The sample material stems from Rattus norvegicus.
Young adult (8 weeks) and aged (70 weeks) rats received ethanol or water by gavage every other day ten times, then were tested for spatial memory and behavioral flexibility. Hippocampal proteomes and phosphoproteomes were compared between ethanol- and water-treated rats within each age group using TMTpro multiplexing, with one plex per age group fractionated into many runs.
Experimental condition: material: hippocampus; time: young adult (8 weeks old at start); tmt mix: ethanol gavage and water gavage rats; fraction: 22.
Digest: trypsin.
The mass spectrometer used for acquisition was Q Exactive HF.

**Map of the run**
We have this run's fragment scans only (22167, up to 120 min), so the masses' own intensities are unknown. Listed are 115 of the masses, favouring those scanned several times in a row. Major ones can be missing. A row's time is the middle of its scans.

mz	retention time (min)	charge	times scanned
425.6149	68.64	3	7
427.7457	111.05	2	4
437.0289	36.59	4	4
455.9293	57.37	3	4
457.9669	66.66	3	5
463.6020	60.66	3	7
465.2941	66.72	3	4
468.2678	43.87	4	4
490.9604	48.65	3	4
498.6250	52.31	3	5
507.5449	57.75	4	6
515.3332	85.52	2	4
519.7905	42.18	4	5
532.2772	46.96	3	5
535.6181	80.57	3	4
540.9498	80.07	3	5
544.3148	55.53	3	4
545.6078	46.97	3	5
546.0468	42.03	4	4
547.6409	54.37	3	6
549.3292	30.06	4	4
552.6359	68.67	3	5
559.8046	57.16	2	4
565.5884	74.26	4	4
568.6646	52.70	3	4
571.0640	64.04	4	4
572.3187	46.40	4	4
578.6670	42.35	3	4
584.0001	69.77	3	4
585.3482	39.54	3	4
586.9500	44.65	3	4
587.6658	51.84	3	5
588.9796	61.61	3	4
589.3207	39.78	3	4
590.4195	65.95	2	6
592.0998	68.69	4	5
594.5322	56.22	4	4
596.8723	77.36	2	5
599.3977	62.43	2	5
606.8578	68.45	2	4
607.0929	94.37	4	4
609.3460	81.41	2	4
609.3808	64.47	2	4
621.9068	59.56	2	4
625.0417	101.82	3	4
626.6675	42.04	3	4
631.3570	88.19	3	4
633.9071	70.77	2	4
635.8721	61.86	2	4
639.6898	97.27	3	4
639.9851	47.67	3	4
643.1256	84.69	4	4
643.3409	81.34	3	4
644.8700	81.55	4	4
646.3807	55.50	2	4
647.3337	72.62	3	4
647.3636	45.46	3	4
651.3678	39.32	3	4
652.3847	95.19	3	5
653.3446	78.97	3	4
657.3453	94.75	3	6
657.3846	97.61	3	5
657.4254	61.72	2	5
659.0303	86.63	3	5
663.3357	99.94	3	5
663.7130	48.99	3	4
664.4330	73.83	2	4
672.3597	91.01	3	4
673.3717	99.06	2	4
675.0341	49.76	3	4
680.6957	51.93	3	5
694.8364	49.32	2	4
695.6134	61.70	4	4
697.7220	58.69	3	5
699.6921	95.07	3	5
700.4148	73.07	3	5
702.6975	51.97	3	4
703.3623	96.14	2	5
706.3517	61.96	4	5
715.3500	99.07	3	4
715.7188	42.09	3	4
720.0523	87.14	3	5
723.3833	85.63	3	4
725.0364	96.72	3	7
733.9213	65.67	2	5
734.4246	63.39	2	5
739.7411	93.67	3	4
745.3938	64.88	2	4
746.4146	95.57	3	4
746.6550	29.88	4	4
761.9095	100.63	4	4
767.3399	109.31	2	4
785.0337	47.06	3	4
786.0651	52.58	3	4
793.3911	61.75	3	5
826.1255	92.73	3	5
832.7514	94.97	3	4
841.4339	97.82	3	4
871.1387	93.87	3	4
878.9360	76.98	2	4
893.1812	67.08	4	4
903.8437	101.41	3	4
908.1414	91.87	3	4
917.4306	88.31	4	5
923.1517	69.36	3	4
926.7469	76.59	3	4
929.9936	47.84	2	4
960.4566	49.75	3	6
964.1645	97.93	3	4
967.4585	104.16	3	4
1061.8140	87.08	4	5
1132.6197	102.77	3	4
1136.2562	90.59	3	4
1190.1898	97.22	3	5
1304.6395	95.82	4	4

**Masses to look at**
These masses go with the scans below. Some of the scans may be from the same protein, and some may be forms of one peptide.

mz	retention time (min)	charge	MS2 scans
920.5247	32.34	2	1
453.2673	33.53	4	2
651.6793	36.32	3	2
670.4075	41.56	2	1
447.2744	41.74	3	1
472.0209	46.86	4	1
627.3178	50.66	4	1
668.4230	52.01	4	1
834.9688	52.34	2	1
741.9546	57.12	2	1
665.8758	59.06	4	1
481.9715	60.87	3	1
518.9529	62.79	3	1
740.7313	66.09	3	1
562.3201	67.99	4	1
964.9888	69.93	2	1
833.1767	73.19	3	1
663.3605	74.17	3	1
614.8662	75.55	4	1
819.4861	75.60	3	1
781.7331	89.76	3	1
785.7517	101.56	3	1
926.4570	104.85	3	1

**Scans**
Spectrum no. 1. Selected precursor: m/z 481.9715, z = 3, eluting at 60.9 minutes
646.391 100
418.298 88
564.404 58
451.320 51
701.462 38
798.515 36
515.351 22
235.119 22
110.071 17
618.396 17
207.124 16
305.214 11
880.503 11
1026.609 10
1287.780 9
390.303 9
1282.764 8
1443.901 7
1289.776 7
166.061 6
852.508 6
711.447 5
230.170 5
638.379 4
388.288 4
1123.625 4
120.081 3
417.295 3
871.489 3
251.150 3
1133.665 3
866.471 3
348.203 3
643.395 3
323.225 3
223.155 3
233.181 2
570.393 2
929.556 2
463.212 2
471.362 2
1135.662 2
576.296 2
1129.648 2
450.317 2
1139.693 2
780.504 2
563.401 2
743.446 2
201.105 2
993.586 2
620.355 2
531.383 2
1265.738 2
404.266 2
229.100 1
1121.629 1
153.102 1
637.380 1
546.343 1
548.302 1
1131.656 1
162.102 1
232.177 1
Assigned peaks: 451.320 is y1 +K[TMTpro], 564.404 is y2 +L, 701.462 is y3 +H, 798.515 is y4 +P, 929.556 is y5 +M, 1026.609 is y6 +P, 418.298 is b1 +[TMTpro]-L, 515.351 is b2 +P, 646.391 is b3 +M, 743.446 is b4 +P, 880.503 is b5 +H, 993.586 is b6 +L, 780.504 is y4-H2O, 390.303 is a1, 618.396 is a3, 852.508 is a5, 1443.901 is prec, 201.105 is int(PM-CO), 207.124 is int(PH-CO), 223.155 is int(HL-CO), 229.100 is int(PM), 235.119 is int(PH), 251.150 is int(HL), 348.203 is int(PHL), 463.212 is int(PMPH), 576.296 is int(PMPHL), 110.071 is immonium H, 305.214 is tag ion
Call: [TMTpro]-LPMPHLK[TMTpro] (prob. 85%); [TMTpro]-LPMPHIK[TMTpro] (prob. 15%)
From: Methanethiol oxidase (Selenbp1, Q8VIF7) (or a close relative)

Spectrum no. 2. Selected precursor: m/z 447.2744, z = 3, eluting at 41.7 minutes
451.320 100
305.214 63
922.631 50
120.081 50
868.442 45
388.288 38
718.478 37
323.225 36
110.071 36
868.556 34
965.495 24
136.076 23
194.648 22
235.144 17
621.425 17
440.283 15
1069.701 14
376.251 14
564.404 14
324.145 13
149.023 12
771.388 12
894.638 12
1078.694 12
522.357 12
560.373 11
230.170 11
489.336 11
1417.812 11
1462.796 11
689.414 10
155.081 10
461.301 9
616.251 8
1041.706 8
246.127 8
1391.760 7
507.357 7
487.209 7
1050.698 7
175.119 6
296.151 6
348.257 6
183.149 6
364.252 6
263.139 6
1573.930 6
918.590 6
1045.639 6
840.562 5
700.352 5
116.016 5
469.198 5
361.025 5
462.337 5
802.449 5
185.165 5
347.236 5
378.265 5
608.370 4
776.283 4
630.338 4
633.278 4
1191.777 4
Assigned peaks: 451.320 is y1 +K[TMTpro], 522.357 is y2 +A, 376.251 is b1 +[TMTpro]-A, 489.336 is b2 +L, 560.373 is b3 +A, 689.414 is b4 +E, 348.257 is a1, 305.214 is tag ion
Call: [TMTpro]-ALAEEAK[TMTpro] (prob. 98%)
From: a variant or close relative of Plectin (Plec, P30427)

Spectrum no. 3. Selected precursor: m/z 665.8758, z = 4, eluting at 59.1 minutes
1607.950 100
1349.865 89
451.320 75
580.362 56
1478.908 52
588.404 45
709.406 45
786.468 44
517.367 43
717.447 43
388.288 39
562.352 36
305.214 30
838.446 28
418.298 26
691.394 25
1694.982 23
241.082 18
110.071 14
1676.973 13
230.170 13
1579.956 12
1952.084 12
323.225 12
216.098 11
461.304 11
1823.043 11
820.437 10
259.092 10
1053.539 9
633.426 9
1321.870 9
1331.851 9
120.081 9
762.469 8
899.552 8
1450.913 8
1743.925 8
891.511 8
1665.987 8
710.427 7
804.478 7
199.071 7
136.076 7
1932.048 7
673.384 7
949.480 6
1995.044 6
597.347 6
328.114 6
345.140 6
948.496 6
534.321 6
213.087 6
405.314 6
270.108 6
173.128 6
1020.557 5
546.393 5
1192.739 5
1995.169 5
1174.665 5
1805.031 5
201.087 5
Assigned peaks: 451.320 is y1 +K[TMTpro], 580.362 is y2 +E, 709.406 is y3 +E, 838.446 is y4 +E, 1053.539 is y6 +SQ, 1743.925 is y9 +K[TMTpro]EE, 418.298 is b1 +[TMTpro]-L, 517.367 is b2 +V, 588.404 is b3 +A, 717.447 is b4 +E, 804.478 is b5 +S, 1349.865 is b7 +LK[TMTpro], 1478.908 is b8 +E, 1607.950 is b9 +E, 1694.982 is b10 +S, 1823.043 is b11 +Q, 1952.084 is b12 +E, 562.352 is y2-H2O, 691.394 is y3-H2O, 820.437 is y4-H2O, 948.496 is y5-H2O, 949.480 is y5-NH3, 786.468 is b5-H2O, 899.552 is b6-H2O, 1331.851 is b7-H2O, 1676.973 is b10-H2O, 1805.031 is b11-H2O, 1321.870 is a7, 1450.913 is a8, 1579.956 is a9, 201.087 is int(AE), 216.098 is int(SQ), 241.082 is int(EE-H2O), 259.092 is int(EE), 345.140 is int(ESQ), 546.393 is int(LK[TMTpro]), 633.426 is int(SLK[TMTpro]), 762.469 is int(ESLK[TMTpro]), 305.214 is tag ion
Call: [TMTpro]-LVAESLK[TMTpro]EESQEEEK[TMTpro] (prob. 99%)
From: Anoctamin (Ano10, A0ABK0LE79)

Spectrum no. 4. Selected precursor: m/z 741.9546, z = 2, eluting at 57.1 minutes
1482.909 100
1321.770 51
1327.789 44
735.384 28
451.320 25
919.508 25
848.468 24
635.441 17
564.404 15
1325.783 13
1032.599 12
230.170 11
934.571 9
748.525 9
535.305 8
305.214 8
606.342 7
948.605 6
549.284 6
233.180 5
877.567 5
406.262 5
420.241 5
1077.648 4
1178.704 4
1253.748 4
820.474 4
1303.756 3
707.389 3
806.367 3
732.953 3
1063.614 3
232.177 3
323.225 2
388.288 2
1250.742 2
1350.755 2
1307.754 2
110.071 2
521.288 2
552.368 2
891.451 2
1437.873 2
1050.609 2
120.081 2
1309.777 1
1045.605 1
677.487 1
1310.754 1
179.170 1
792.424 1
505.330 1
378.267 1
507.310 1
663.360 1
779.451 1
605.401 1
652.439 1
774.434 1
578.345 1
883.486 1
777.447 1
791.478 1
Assigned peaks: 451.320 is y1 +K[TMTpro], 564.404 is y2 +L, 635.441 is y3 +A, 748.525 is y4 +I, 877.567 is y5 +E, 948.605 is y6 +A, 1077.648 is y7 +E, 406.262 is b1 +[TMTpro]-T, 535.305 is b2 +E, 606.342 is b3 +A, 735.384 is b4 +E, 848.468 is b5 +I, 919.508 is b6 +A, 378.267 is a1, 507.310 is a2, 578.345 is a3, 707.389 is a4, 820.474 is a5, 732.953 is prec-H2O++, 1482.909 is prec, 305.214 is tag ion
Call: [TMTpro]-TEAEIALK[TMTpro] (prob. 99%)
From: Plectin (Plec, P30427)

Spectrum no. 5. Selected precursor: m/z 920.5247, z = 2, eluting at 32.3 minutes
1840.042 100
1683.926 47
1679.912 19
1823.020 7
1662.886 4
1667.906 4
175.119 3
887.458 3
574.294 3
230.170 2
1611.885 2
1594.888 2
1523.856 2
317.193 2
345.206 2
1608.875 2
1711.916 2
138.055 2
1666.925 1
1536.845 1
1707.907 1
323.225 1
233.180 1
Assigned peaks: 175.119 is y1 +R, 317.193 is y3 +AA, 574.294 is y5 +QE, 887.458 is y8 +LAE, 1523.856 is b8, 1594.888 is b9 +A, 1840.042 is prec
Call: [TMTpro]-SK[TMTpro]ELAEQEAAR (prob. 90%)
From: Plectin (Plec, P30427)

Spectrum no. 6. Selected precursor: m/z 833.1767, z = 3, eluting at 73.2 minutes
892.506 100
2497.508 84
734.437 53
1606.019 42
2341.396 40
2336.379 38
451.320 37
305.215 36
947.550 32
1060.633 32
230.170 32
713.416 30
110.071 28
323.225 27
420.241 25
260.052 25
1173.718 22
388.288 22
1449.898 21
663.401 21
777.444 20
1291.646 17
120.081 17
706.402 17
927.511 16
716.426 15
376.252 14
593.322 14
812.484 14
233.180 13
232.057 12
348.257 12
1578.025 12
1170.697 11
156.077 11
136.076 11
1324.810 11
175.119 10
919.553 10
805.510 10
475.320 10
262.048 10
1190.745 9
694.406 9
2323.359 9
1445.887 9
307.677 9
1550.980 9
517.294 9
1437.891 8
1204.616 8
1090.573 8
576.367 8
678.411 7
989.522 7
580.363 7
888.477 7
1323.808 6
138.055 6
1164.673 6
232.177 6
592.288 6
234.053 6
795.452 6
Assigned peaks: 451.320 is y1 +K[TMTpro], 580.363 is y2 +E, 694.406 is y3 +N, 795.452 is y4 +T, 892.506 is y5 +P, 1324.810 is y6 +K[TMTpro], 1437.891 is y7 +L, 1550.980 is y8 +L, 593.322 is b4, 706.402 is b5 +I, 777.444 is b6 +A, 947.550 is b8 +GL, 1060.633 is b9 +L, 1173.718 is b10 +L, 1606.019 is b11 +K[TMTpro], 678.411 is a5, 919.553 is a8, 1578.025 is a11, 2497.508 is prec, 305.215 is tag ion
Call: [TMTpro]-GGSSIAGLLLK[TMTpro]PTNEK[TMTpro] (prob. 99%)
From: Plectin (Plec, P30427)

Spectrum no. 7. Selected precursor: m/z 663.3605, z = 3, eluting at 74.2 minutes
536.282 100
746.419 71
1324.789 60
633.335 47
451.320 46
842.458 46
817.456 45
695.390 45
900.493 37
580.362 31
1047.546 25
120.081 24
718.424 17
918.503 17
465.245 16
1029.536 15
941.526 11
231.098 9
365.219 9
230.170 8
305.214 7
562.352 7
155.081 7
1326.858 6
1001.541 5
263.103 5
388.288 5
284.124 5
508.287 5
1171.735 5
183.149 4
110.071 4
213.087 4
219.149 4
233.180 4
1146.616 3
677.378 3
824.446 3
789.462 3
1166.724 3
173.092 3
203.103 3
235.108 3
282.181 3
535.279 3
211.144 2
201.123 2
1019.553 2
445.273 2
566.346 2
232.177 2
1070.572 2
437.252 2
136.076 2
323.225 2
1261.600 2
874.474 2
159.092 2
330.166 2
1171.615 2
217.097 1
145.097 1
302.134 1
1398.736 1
Assigned peaks: 451.320 is y1 +K[TMTpro], 580.362 is y2 +E, 695.390 is y3 +D, 842.458 is y4 +F, 941.526 is y5 +V, 1070.572 is y6 +E, 1171.615 is y7 +T, 465.245 is b1 +[TMTpro]-C[Carbamidomethyl], 536.282 is b2 +A, 633.335 is b3 +P, 746.419 is b4 +L, 817.456 is b5 +A, 918.503 is b6 +T, 1047.546 is b7 +E, 1146.616 is b8 +V, 562.352 is y2-H2O, 677.378 is y3-H2O, 824.446 is y4-H2O, 900.493 is b6-H2O, 1029.536 is b7-H2O, 437.252 is a1, 508.287 is a2, 718.424 is a4, 789.462 is a5, 1019.553 is a7, 145.097 is int(AT-CO), 155.081 is int(AT-H2O), 173.092 is int(AT), 183.149 is int(PL-CO), 203.103 is int(TE-CO), 211.144 is int(PL), 213.087 is int(TE-H2O), 231.098 is int(TE), 235.108 is int(FD-CO), 263.103 is int(FD), 282.181 is int(APL), 284.124 is int(ATE-H2O), 302.134 is int(ATE), 330.166 is int(TEV), 120.081 is immonium F, 305.214 is tag ion
Call: [TMTpro]-C[Carbamidomethyl]APLATEVFDEK[TMTpro] (prob. 99%)
From: A-kinase anchor protein 12 (Akap12, Q5QD51)

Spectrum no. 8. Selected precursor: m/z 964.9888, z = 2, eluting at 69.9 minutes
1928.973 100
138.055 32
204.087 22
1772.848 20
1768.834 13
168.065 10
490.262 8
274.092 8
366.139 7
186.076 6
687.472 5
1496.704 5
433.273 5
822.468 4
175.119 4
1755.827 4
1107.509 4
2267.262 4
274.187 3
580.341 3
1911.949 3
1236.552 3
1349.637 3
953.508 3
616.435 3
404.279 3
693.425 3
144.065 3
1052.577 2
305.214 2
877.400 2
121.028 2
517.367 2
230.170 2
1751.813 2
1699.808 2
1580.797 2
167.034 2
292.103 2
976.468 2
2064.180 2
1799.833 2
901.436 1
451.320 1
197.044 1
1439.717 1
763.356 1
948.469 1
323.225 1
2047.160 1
Assigned peaks: 175.119 is y1 +R, 274.187 is y2 +V, 490.262 is y4 +SE, 763.356 is y7 +GTD, 877.400 is y8 +N, 976.468 is y9 +V, 1107.509 is y10 +M, 1236.552 is y11 +E, 1349.637 is y12 +I, 1496.704 is y13 +F, 433.273 is b1 +[TMTpro]-Q, 580.341 is b2 +F, 693.425 is b3 +I, 822.468 is b4 +E, 953.508 is b5 +M, 1052.577 is b6 +V, 1439.717 is b10, 1928.973 is prec, 305.214 is tag ion
Call: [TMTpro]-QFIEMVNGTDSEVR (prob. 99%)
From: RAN binding protein 9 (Ranbp9, A0A8I5Y176)

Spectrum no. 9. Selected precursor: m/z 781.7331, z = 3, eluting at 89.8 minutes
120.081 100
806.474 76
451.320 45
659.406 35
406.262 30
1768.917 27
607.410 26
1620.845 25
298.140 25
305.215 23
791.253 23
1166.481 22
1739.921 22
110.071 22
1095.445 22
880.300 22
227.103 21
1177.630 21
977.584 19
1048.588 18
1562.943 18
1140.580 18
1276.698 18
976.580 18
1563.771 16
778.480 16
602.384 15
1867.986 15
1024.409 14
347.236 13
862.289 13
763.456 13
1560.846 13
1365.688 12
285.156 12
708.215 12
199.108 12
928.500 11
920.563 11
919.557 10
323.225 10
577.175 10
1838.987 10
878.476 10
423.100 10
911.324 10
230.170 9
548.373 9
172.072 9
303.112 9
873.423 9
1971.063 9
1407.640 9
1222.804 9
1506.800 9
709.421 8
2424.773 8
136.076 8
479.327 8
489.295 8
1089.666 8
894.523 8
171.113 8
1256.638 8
Assigned peaks: 451.320 is y1 +K[TMTpro], 607.410 is y3 +GV, 894.523 is y6 +ESA, 911.324 is b10, 1024.409 is b11 +L, 1095.445 is b12 +A, 1166.481 is b13 +A, 305.215 is tag ion
Call: SGGM[Oxidation]GSASEMLAALAVESAGVK[TMTpro] (prob. 45%); SGGMGSASEM[Oxidation]LAALAVESAGVK[TMTpro] (prob. 45%)
From: A-kinase anchor protein 12 (Akap12, Q5QD51)

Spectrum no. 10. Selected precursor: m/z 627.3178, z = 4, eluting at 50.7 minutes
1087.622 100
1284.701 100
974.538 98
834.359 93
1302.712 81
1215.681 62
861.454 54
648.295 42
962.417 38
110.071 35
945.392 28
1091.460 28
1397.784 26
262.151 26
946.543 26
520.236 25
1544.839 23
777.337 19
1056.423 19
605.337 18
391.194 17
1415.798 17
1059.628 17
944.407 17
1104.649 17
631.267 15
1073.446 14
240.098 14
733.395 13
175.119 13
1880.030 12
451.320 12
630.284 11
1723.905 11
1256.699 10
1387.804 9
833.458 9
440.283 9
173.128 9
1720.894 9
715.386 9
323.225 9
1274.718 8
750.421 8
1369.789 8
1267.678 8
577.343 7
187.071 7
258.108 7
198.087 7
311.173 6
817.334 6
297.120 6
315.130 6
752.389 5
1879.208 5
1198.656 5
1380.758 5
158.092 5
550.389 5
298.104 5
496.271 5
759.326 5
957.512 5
Assigned peaks: 175.119 is y1 +R, 262.151 is y2 +S, 391.194 is y3 +E, 520.236 is y4 +E, 648.295 is y5 +Q, 777.337 is y6 +E, 834.359 is y7 +G, 962.417 is y8 +Q, 1091.460 is y9 +E, 605.337 is b2 +[TMTpro]-HY, 733.395 is b3 +Q, 861.454 is b4 +Q, 974.538 is b5 +L, 1087.622 is b6 +L, 1215.681 is b7 +Q, 1302.712 is b8 +S, 1415.798 is b9 +L, 1544.839 is b10 +E, 158.092 is y1-NH3, 630.284 is y5-H2O, 631.267 is y5-NH3, 759.326 is y6-H2O, 817.334 is y7-NH3, 944.407 is y8-H2O, 945.392 is y8-NH3, 1073.446 is y9-H2O, 715.386 is b3-H2O, 957.512 is b5-NH3, 1198.656 is b7-NH3, 1284.701 is b8-H2O, 1397.784 is b9-H2O, 577.343 is a2, 833.458 is a4, 946.543 is a5, 1059.628 is a6, 1274.718 is a8, 1387.804 is a9, 187.071 is int(GE), 240.098 is int(EQ-H2O), 258.108 is int(EQ), 297.120 is int(EQG-H2O), 315.130 is int(EQG), 110.071 is immonium H
Call: [TMTpro]-HYQQLLQSLEQGEQEESR (prob. 99%)
From: Plectin (Plec, P30427)

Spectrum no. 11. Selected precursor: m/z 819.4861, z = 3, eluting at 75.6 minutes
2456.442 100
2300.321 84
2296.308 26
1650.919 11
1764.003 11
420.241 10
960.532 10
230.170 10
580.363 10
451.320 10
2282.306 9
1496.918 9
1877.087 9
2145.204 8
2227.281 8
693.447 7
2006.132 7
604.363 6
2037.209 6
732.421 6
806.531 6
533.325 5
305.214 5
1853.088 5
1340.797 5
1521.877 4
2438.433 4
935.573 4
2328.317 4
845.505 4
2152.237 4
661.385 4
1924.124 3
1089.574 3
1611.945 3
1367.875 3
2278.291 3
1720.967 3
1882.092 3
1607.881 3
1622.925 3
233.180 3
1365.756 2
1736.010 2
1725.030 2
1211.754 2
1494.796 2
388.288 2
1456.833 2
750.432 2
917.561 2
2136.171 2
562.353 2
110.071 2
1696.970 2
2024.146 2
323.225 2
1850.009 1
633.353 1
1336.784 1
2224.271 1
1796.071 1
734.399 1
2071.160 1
Assigned peaks: 451.320 is y1 +K[TMTpro], 580.363 is y2 +E, 693.447 is y3 +I, 806.531 is y4 +L, 935.573 is y5 +E, 1367.875 is y6 +K[TMTpro], 1496.918 is y7 +E, 1611.945 is y8 +D, 1725.030 is y9 +L, 1796.071 is y10 +A, 1853.088 is y11 +G, 1924.124 is y12 +A, 2037.209 is y13 +L, 420.241 is b1 +[TMTpro]-D, 533.325 is b2 +L, 604.363 is b3 +A, 661.385 is b4 +G, 732.421 is b5 +A, 845.505 is b6 +L, 960.532 is b7 +D, 1089.574 is b8 +E, 1521.877 is b9 +K[TMTpro], 1650.919 is b10 +E, 1764.003 is b11 +L, 1877.087 is b12 +I, 2006.132 is b13 +E, 562.353 is y2-H2O, 917.561 is y5-H2O, 1622.925 is a10, 1736.010 is a11, 2456.442 is prec, 305.214 is tag ion
Call: [TMTpro]-DLAGALDEK[TMTpro]ELIEK[TMTpro] (prob. 99%)
From: Similar to ADP-ribosylation factor-like 10B (Predicted) (Arl8a, A6ICE2)

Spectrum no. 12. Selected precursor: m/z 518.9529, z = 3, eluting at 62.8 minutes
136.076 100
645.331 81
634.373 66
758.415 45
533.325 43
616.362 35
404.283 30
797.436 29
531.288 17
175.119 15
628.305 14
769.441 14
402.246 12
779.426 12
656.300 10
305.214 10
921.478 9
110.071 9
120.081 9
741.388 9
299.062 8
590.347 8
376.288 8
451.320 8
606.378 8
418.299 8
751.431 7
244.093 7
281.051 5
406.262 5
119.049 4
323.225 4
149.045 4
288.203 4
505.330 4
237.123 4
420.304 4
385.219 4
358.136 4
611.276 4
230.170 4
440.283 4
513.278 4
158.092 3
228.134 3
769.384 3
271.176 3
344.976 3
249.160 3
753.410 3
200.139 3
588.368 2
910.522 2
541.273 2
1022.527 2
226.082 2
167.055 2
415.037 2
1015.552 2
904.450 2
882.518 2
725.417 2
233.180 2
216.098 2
Assigned peaks: 175.119 is y1 +R, 288.203 is y2 +L, 402.246 is y3 +N, 531.288 is y4 +E, 645.331 is y5 +N, 758.415 is y6 +L, 921.478 is y7 +Y, 1022.527 is y8 +T, 404.283 is b1 +[TMTpro]-V, 533.325 is b2 +E, 634.373 is b3 +T, 797.436 is b4 +Y, 910.522 is b5 +L, 158.092 is y1-NH3, 271.176 is y2-NH3, 385.219 is y3-NH3, 628.305 is y5-NH3, 741.388 is y6-NH3, 904.450 is y7-NH3, 616.362 is b3-H2O, 779.426 is b4-H2O, 376.288 is a1, 505.330 is a2, 606.378 is a3, 769.441 is a4, 513.278 is prec-NH3+++, 200.139 is int(LN-CO), 216.098 is int(NE-CO), 226.082 is int(NE-H2O), 228.134 is int(LN), 244.093 is int(NE), 358.136 is int(NEN), 136.076 is immonium Y, 305.214 is tag ion
Call: [TMTpro]-VETYLNENLR (prob. 99%)
From: Structural maintenance of chromosomes protein 3 (Smc3, P97690)

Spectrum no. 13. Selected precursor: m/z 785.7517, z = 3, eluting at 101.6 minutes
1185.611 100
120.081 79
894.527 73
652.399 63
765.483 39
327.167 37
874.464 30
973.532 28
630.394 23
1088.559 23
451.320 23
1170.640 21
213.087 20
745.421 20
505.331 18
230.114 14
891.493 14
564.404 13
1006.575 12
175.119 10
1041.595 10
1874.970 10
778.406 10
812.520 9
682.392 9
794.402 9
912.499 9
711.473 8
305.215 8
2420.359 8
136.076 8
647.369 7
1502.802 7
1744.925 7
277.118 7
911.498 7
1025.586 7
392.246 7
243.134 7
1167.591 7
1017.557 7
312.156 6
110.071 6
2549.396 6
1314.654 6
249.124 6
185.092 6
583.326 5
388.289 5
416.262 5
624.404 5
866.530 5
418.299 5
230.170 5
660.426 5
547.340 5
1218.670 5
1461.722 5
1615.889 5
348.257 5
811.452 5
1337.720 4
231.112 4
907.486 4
Assigned peaks: 175.119 is y1 +R, 416.262 is y3 +LQ, 630.394 is y5 +TL, 745.421 is y6 +D, 874.464 is y7 +E, 973.532 is y8 +V, 1088.559 is y9 +D, 1185.611 is y10 +P, 1314.654 is y11 +E, 1461.722 is y12 +F, 392.246 is b1 +[TMTpro]-S, 505.331 is b2 +L, 652.399 is b3 +F, 765.483 is b4 +L, 894.527 is b5 +E, 1041.595 is b6 +F, 1170.640 is b7 +E, 1167.591 is y10-H2O, 624.404 is a3, 866.530 is a5, 185.092 is int(PD-CO), 213.087 is int(PD), 243.134 is int(LE), 249.124 is int(EF-CO), 277.118 is int(EF), 312.156 is int(PDV), 120.081 is immonium F, 305.215 is tag ion
Call: [TMTpro]-SLFLEFEPDVEDTLLQR (prob. 99%)
From: Rap associating with DIL domain (Radil, A0A8I5ZWZ1)

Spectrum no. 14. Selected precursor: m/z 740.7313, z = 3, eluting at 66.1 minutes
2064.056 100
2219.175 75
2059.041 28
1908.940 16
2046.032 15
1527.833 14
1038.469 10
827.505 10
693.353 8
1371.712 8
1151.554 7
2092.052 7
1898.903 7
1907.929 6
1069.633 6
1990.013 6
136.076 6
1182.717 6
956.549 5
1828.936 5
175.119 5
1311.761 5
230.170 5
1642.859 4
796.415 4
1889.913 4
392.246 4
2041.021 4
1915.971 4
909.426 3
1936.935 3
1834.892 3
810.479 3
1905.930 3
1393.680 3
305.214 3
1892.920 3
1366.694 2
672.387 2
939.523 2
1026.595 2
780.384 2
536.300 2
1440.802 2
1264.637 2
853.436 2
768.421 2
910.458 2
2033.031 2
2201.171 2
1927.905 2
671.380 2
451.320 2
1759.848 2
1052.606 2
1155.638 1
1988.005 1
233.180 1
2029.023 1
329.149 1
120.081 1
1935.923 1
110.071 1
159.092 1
Assigned peaks: 175.119 is y1 +R, 827.505 is y4 +GYK[TMTpro], 956.549 is y5 +E, 1069.633 is y6 +L, 1182.717 is y7 +I, 1311.761 is y8 +E, 1440.802 is y9 +E, 1527.833 is y10 +S, 1642.859 is y11 +D, 1828.936 is y12 +W, 392.246 is b1 +[TMTpro]-S, 693.353 is b3 +WD, 780.384 is b4 +S, 909.426 is b5 +E, 1038.469 is b6 +E, 1151.554 is b7 +I, 1264.637 is b8 +L, 1393.680 is b9 +E, 810.479 is y4-NH3, 939.523 is y5-NH3, 1052.606 is y6-NH3, 2029.023 is b12-NH3, 136.076 is immonium Y, 159.092 is immonium W, 305.214 is tag ion
Call: [TMTpro]-SWDSEEILEGYK[TMTpro]R (prob. 99%)
From: Asparagine--tRNA ligase, cytoplasmic (Nars1, F1LPV0)

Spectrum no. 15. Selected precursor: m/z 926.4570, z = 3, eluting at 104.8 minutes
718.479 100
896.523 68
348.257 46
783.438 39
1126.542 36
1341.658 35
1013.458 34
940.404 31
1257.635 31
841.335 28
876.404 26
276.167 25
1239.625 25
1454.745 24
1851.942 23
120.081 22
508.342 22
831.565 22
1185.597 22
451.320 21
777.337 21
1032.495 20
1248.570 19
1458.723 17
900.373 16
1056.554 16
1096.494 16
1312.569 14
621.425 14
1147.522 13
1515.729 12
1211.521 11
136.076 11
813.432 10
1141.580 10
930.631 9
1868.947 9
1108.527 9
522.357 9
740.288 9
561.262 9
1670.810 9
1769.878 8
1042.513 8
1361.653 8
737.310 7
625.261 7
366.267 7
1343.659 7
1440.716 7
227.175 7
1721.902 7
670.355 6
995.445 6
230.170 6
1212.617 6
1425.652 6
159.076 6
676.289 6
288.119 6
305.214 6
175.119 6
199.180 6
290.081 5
Assigned peaks: 175.119 is y1 +R, 276.167 is y2 +T, 625.261 is y5 +M[Oxidation]SD, 740.288 is y6 +D, 841.335 is y7 +T, 940.404 is y8 +V, 1096.494 is y10 +GV, 1211.521 is y11 +D, 1312.569 is y12 +T, 1425.652 is y13 +L, 159.076 is b2 +TG, 288.119 is b3 +E, 737.310 is b7, 900.373 is b8 +Y, 1013.458 is b9 +I, 1126.542 is b10 +L, 1239.625 is b11 +L, 561.262 is y5-CH4SO, 676.289 is y6-CH4SO, 777.337 is y7-CH4SO, 876.404 is y8-CH4SO, 1032.495 is y10-CH4SO, 1147.522 is y11-CH4SO, 1248.570 is y12-CH4SO, 1361.653 is y13-CH4SO, 995.445 is b9-H2O, 1108.527 is b10-H2O, 136.076 is immonium Y
Call: TGEASQYYILLILTDGVVTDM[Oxidation]SDTR (prob. 99%)
From: Copine-7 (Cpne7, H1UBN0)

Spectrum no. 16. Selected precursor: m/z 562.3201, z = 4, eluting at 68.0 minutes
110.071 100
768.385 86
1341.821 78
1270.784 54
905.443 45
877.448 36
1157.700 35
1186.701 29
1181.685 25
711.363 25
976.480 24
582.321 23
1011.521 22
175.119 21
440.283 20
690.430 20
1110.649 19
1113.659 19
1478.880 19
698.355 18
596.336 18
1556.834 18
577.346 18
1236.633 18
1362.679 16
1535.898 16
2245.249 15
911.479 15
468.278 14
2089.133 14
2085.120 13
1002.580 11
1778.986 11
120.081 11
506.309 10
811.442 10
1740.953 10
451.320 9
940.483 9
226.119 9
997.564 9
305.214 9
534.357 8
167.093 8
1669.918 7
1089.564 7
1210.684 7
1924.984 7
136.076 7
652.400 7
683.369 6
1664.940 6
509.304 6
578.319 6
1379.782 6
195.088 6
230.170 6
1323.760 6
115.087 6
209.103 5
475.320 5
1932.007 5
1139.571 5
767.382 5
Assigned peaks: none made
Call: unknown

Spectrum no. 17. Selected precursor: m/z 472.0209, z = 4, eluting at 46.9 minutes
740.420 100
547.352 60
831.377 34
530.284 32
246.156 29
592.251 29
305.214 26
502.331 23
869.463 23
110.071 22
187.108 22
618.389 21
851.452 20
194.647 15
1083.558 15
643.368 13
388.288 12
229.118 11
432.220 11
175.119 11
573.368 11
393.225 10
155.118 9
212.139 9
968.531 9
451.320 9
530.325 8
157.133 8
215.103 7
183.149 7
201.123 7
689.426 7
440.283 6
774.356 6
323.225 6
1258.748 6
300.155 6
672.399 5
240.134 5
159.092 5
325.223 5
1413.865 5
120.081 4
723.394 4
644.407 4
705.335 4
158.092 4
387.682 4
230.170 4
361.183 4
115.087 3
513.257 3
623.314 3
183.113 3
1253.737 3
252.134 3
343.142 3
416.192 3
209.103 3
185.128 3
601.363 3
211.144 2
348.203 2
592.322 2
Assigned peaks: 175.119 is y1 +R, 393.225 is y3 +AF, 530.284 is y4 +H, 643.368 is y5 +I, 740.420 is y6 +P, 869.463 is y7 +E, 968.531 is y8 +V, 1083.558 is y9 +D, 547.352 is b2 +K[TMTpro]N, 618.389 is b3 +A, 689.426 is b4 +A, 158.092 is y1-NH3, 513.257 is y4-NH3, 723.394 is y6-NH3, 851.452 is y7-H2O, 530.325 is b2-NH3, 601.363 is b3-NH3, 672.399 is b4-NH3, 157.133 is int(AL-CO), 183.149 is int(PI-CO), 185.128 is int(AL), 187.108 is int(DV-CO), 201.123 is int(LD-CO), 209.103 is int(HA), 211.144 is int(PI), 215.103 is int(DV), 229.118 is int(LD), 300.155 is int(ALD), 348.203 is int(PIH), 110.071 is immonium H, 120.081 is immonium F, 305.214 is tag ion
Call: K[TMTpro]NAALDVEPIHAFR (prob. 60%); [TMTpro]-KNAALDVEPIHAFR (prob. 40%)
From: Striatin 4 (Strn4, A0A8I6AK86)

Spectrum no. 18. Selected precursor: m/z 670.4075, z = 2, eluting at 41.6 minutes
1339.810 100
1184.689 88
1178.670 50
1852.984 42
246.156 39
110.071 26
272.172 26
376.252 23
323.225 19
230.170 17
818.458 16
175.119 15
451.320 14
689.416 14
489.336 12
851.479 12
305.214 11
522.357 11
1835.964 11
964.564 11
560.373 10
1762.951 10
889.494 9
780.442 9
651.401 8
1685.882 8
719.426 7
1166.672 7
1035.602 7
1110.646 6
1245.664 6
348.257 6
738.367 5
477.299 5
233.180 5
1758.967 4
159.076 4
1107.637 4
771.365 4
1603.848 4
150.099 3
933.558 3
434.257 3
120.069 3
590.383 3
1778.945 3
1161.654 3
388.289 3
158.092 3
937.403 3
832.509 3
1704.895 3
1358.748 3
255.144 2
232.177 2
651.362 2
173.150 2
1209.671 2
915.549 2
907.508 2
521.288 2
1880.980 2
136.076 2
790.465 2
The same neutral mass as scan 2, at another charge and at about the same time. Shared peaks include that scan's b1, b2, b3, b4, y1 and y2.
Assigned peaks: 451.320 is y1 +K[TMTpro], 522.357 is y2 +A, 651.401 is y3 +E, 780.442 is y4 +E, 851.479 is y5 +A, 964.564 is y6 +L, 376.252 is b1 +[TMTpro]-A, 489.336 is b2 +L, 560.373 is b3 +A, 689.416 is b4 +E, 818.458 is b5 +E, 889.494 is b6 +A, 348.257 is a1, 790.465 is a5, 1339.810 is prec, 305.214 is tag ion
Call: [TMTpro]-ALAEEAK[TMTpro] (prob. 99%)
From: a variant or close relative of Plectin (Plec, P30427)

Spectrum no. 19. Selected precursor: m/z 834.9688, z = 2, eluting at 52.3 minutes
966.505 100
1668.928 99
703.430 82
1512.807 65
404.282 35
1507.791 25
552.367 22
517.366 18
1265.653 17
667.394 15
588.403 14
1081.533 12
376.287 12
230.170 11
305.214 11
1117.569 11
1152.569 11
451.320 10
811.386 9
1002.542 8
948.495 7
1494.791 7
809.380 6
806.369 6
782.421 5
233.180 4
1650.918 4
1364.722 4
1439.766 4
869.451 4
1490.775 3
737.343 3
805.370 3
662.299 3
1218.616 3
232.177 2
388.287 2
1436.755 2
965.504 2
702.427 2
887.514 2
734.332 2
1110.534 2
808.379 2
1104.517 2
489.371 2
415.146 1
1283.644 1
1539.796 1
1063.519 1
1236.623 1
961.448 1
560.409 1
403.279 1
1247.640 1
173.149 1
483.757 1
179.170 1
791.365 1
Assigned peaks: 451.320 is y1 +K[TMTpro], 552.367 is y2 +T, 667.394 is y3 +D, 782.421 is y4 +D, 869.451 is y5 +S, 966.505 is y6 +P, 483.757 is y6++, 1081.533 is y7 +D, 1152.569 is y8 +A, 1265.653 is y9 +L, 404.282 is b1 +[TMTpro]-V, 517.366 is b2 +L, 588.403 is b3 +A, 703.430 is b4 +D, 887.514 is b6 +PS, 1002.542 is b7 +D, 1117.569 is b8 +D, 1218.616 is b9 +T, 948.495 is y6-H2O, 1063.519 is y7-H2O, 1247.640 is y9-H2O, 376.287 is a1, 489.371 is a2, 560.409 is a3, 1668.928 is prec, 415.146 is int(DPSD), 305.214 is tag ion
Call: [TMTpro]-VLADPSDDTK[TMTpro] (prob. 99%)
From: Plectin (Plec, P30427)

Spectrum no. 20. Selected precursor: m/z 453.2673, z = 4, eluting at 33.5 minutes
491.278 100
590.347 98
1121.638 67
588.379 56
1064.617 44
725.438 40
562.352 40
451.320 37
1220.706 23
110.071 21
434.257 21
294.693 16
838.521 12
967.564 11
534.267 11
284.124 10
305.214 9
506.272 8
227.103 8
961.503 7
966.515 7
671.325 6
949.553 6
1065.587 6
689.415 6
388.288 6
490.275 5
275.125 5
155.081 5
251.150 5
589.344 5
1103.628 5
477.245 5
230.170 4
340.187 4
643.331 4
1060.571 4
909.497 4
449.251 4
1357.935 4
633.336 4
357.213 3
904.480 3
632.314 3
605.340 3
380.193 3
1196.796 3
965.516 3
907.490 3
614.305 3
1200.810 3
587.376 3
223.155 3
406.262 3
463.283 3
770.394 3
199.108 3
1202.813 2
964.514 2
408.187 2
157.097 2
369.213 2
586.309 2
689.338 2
Assigned peaks: 451.320 is y1 +K[TMTpro], 588.379 is y2 +H, 294.693 is y2++, 725.438 is y3 +H, 838.521 is y4 +L, 967.564 is y5 +E, 1064.617 is y6 +P, 1121.638 is y7 +G, 1220.706 is y8 +V, 434.257 is b1 +[TMTpro]-E, 491.278 is b2 +G, 590.347 is b3 +V, 689.415 is b4 +V, 949.553 is y5-H2O, 1103.628 is y7-H2O, 406.262 is a1, 463.283 is a2, 562.352 is a3, 155.081 is int(GP), 157.097 is int(GV), 199.108 is int(PE-CO), 223.155 is int(LH-CO), 227.103 is int(PE), 251.150 is int(LH), 275.125 is int(HH), 284.124 is int(GPE), 340.187 is int(PEL), 380.193 is int(ELH), 477.245 is int(PELH), 614.305 is int(PELHH), 110.071 is immonium H, 305.214 is tag ion
Call: [TMTpro]-EGVVGPELHHK[TMTpro] (prob. 99%)
From: Plectin (Plec, P30427)

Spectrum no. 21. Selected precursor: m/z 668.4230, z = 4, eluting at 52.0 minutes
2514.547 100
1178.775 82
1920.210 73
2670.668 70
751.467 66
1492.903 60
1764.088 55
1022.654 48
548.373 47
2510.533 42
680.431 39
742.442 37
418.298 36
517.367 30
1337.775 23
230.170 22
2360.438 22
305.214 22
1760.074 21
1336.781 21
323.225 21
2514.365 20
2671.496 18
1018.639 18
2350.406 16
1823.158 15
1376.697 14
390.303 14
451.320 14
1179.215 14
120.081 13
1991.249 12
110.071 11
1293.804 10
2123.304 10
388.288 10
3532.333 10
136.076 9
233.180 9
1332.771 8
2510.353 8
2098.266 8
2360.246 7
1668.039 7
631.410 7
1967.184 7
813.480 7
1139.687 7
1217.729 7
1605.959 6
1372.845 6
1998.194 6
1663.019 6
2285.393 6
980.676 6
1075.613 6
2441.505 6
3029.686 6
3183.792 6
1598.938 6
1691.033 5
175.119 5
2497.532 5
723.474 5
Assigned peaks: 451.320 is y1 +K[TMTpro], 548.373 is y2 +P, 980.676 is y3 +K[TMTpro], 1178.775 is y5 +PT, 1293.804 is y6 +D, 1823.158 is y8 +PK[TMTpro], 1920.210 is y9 +P, 1991.249 is y10 +A, 418.298 is b1 +[TMTpro]-I, 517.367 is b2 +V, 680.431 is b3 +Y, 751.467 is b4 +A, 1492.903 is b8, 2123.304 is b11 +PTK[TMTpro], 390.303 is a1, 723.474 is a4, 2670.668 is prec, 631.410 is int(PTK[TMTpro]), 742.442 is int(PPK[TMTpro]D), 136.076 is immonium Y, 305.214 is tag ion
Call: [TMTpro]-IVYAPPK[TMTpro]DPTK[TMTpro]PK[TMTpro] (prob. 99%)
From: Multidrug resistance-associated protein 1 (Abcc1, Q8CG09)

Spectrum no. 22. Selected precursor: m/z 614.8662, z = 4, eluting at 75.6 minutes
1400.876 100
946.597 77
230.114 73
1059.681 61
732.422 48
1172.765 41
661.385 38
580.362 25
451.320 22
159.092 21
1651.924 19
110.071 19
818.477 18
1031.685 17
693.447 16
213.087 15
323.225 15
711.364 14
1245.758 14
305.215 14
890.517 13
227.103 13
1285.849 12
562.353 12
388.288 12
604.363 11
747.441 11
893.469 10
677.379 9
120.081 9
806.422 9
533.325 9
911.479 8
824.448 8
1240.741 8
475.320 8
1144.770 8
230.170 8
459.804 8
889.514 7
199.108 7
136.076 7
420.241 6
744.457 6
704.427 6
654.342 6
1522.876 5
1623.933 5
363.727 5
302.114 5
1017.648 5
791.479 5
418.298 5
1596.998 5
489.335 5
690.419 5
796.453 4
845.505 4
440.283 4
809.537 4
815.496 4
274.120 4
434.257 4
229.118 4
The same neutral mass as scan 11, at another charge and at about the same time. The peaks in common include scan 11's b2, b3, b4, b5, b6, y1, y2 and y3.
Assigned peaks: 451.320 is y1 +K[TMTpro], 580.362 is y2 +E, 693.447 is y3 +I, 420.241 is b1 +[TMTpro]-D, 533.325 is b2 +L, 604.363 is b3 +A, 661.385 is b4 +G, 732.422 is b5 +A, 845.505 is b6 +L, 562.353 is y2-H2O, 704.427 is a5, 677.379 is int(DEK[TMTpro]), 806.422 is int(DEK[TMTpro]E), 305.215 is tag ion
Call: [TMTpro]-DLAGALDEK[TMTpro]ELIEK[TMTpro] (prob. 99%)
From: Similar to ADP-ribosylation factor-like 10B (Predicted) (Arl8a, A6ICE2)

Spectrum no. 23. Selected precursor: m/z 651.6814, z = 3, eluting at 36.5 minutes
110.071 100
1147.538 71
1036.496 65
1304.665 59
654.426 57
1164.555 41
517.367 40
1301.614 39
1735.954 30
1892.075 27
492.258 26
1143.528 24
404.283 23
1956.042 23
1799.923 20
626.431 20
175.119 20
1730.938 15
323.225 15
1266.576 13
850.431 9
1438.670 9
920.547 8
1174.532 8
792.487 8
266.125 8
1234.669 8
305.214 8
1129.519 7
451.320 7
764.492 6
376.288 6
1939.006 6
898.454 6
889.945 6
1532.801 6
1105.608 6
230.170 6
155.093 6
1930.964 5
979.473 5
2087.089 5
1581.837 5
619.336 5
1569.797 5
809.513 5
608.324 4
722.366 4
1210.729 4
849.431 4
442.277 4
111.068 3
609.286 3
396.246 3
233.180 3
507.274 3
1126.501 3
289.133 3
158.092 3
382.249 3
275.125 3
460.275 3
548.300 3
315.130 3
Assigned peaks: 175.119 is y1 +R, 492.258 is y4 +SVM, 404.283 is b1 +[TMTpro]-V, 517.367 is b2 +L, 654.426 is b3 +H, 396.246 is b4++ +H, 460.275 is b5++ +Q, 1105.608 is b7 +GE, 158.092 is y1-NH3, 289.133 is y2-NH3, 376.288 is a1, 626.431 is a3, 315.130 is int(QGE), 110.071 is immonium H, 305.214 is tag ion
Call: [TMTpro]-VLHHQGEQLDSVMR (prob. 99%)
From: Synaptosomal-associated protein 47 (Snap47, Q6P6S0)

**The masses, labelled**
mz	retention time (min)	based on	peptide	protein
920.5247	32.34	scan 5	[TMTpro]-SK[TMTpro]ELAEQEAAR	Plec
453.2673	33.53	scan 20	[TMTpro]-EGVVGPELHHK[TMTpro]	Plec
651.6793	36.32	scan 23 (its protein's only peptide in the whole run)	[TMTpro]-VLHHQGEQLDSVMR	Snap47 (rests on one peptide)
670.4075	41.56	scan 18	[TMTpro]-ALAEEAK[TMTpro]	a variant or close relative of Plec
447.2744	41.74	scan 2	[TMTpro]-ALAEEAK[TMTpro]	a variant or close relative of Plec
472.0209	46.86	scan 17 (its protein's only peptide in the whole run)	K[TMTpro]NAALDVEPIHAFR (site uncertain)	Strn4 (rests on one peptide)
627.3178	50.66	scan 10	[TMTpro]-HYQQLLQSLEQGEQEESR	Plec
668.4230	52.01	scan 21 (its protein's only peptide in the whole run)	[TMTpro]-IVYAPPK[TMTpro]DPTK[TMTpro]PK[TMTpro]	Abcc1 (rests on one peptide)
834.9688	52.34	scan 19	[TMTpro]-VLADPSDDTK[TMTpro]	Plec
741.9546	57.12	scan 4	[TMTpro]-TEAEIALK[TMTpro]	Plec
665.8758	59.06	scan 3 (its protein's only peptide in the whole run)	[TMTpro]-LVAESLK[TMTpro]EESQEEEK[TMTpro]	Ano10 (rests on one peptide)
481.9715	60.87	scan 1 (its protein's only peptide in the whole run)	[TMTpro]-LPMPHLK[TMTpro]	Selenbp1 (or a close relative) (rests on one peptide)
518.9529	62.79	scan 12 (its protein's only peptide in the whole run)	[TMTpro]-VETYLNENLR	Smc3 (rests on one peptide)
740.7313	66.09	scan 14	[TMTpro]-SWDSEEILEGYK[TMTpro]R	Nars1
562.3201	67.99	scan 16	no label	-
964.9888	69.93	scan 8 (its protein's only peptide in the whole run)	[TMTpro]-QFIEMVNGTDSEVR	Ranbp9 (rests on one peptide)
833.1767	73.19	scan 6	[TMTpro]-GGSSIAGLLLK[TMTpro]PTNEK[TMTpro]	Plec
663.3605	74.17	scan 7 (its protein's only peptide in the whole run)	[TMTpro]-C[Carbamidomethyl]APLATEVFDEK[TMTpro]	Akap12 (rests on one peptide)
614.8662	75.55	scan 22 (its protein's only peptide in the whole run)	[TMTpro]-DLAGALDEK[TMTpro]ELIEK[TMTpro]	Arl8a (rests on one peptide)
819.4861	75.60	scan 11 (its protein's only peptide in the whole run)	[TMTpro]-DLAGALDEK[TMTpro]ELIEK[TMTpro]	Arl8a (rests on one peptide)
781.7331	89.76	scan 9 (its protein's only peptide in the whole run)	SGGM[Oxidation]GSASEMLAALAVESAGVK[TMTpro] (site uncertain)	Akap12 (rests on one peptide)
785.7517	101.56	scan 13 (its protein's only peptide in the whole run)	[TMTpro]-SLFLEFEPDVEDTLLQR	Radil (rests on one peptide)
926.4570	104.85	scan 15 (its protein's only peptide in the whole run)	TGEASQYYILLILTDGVVTDM[Oxidation]SDTR	Cpne7 (rests on one peptide)

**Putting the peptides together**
- Scans 2, 4, 5, 6, 10, 18, 19 and 20: 7 peptides of Plectin (Plec, P30427) or of its close relatives.
- Scans 7 and 9: 2 peptides of A-kinase anchor protein 12 (Akap12, Q5QD51). These scans cover residues 375-386 and 1575-1596 of its 1687 residues.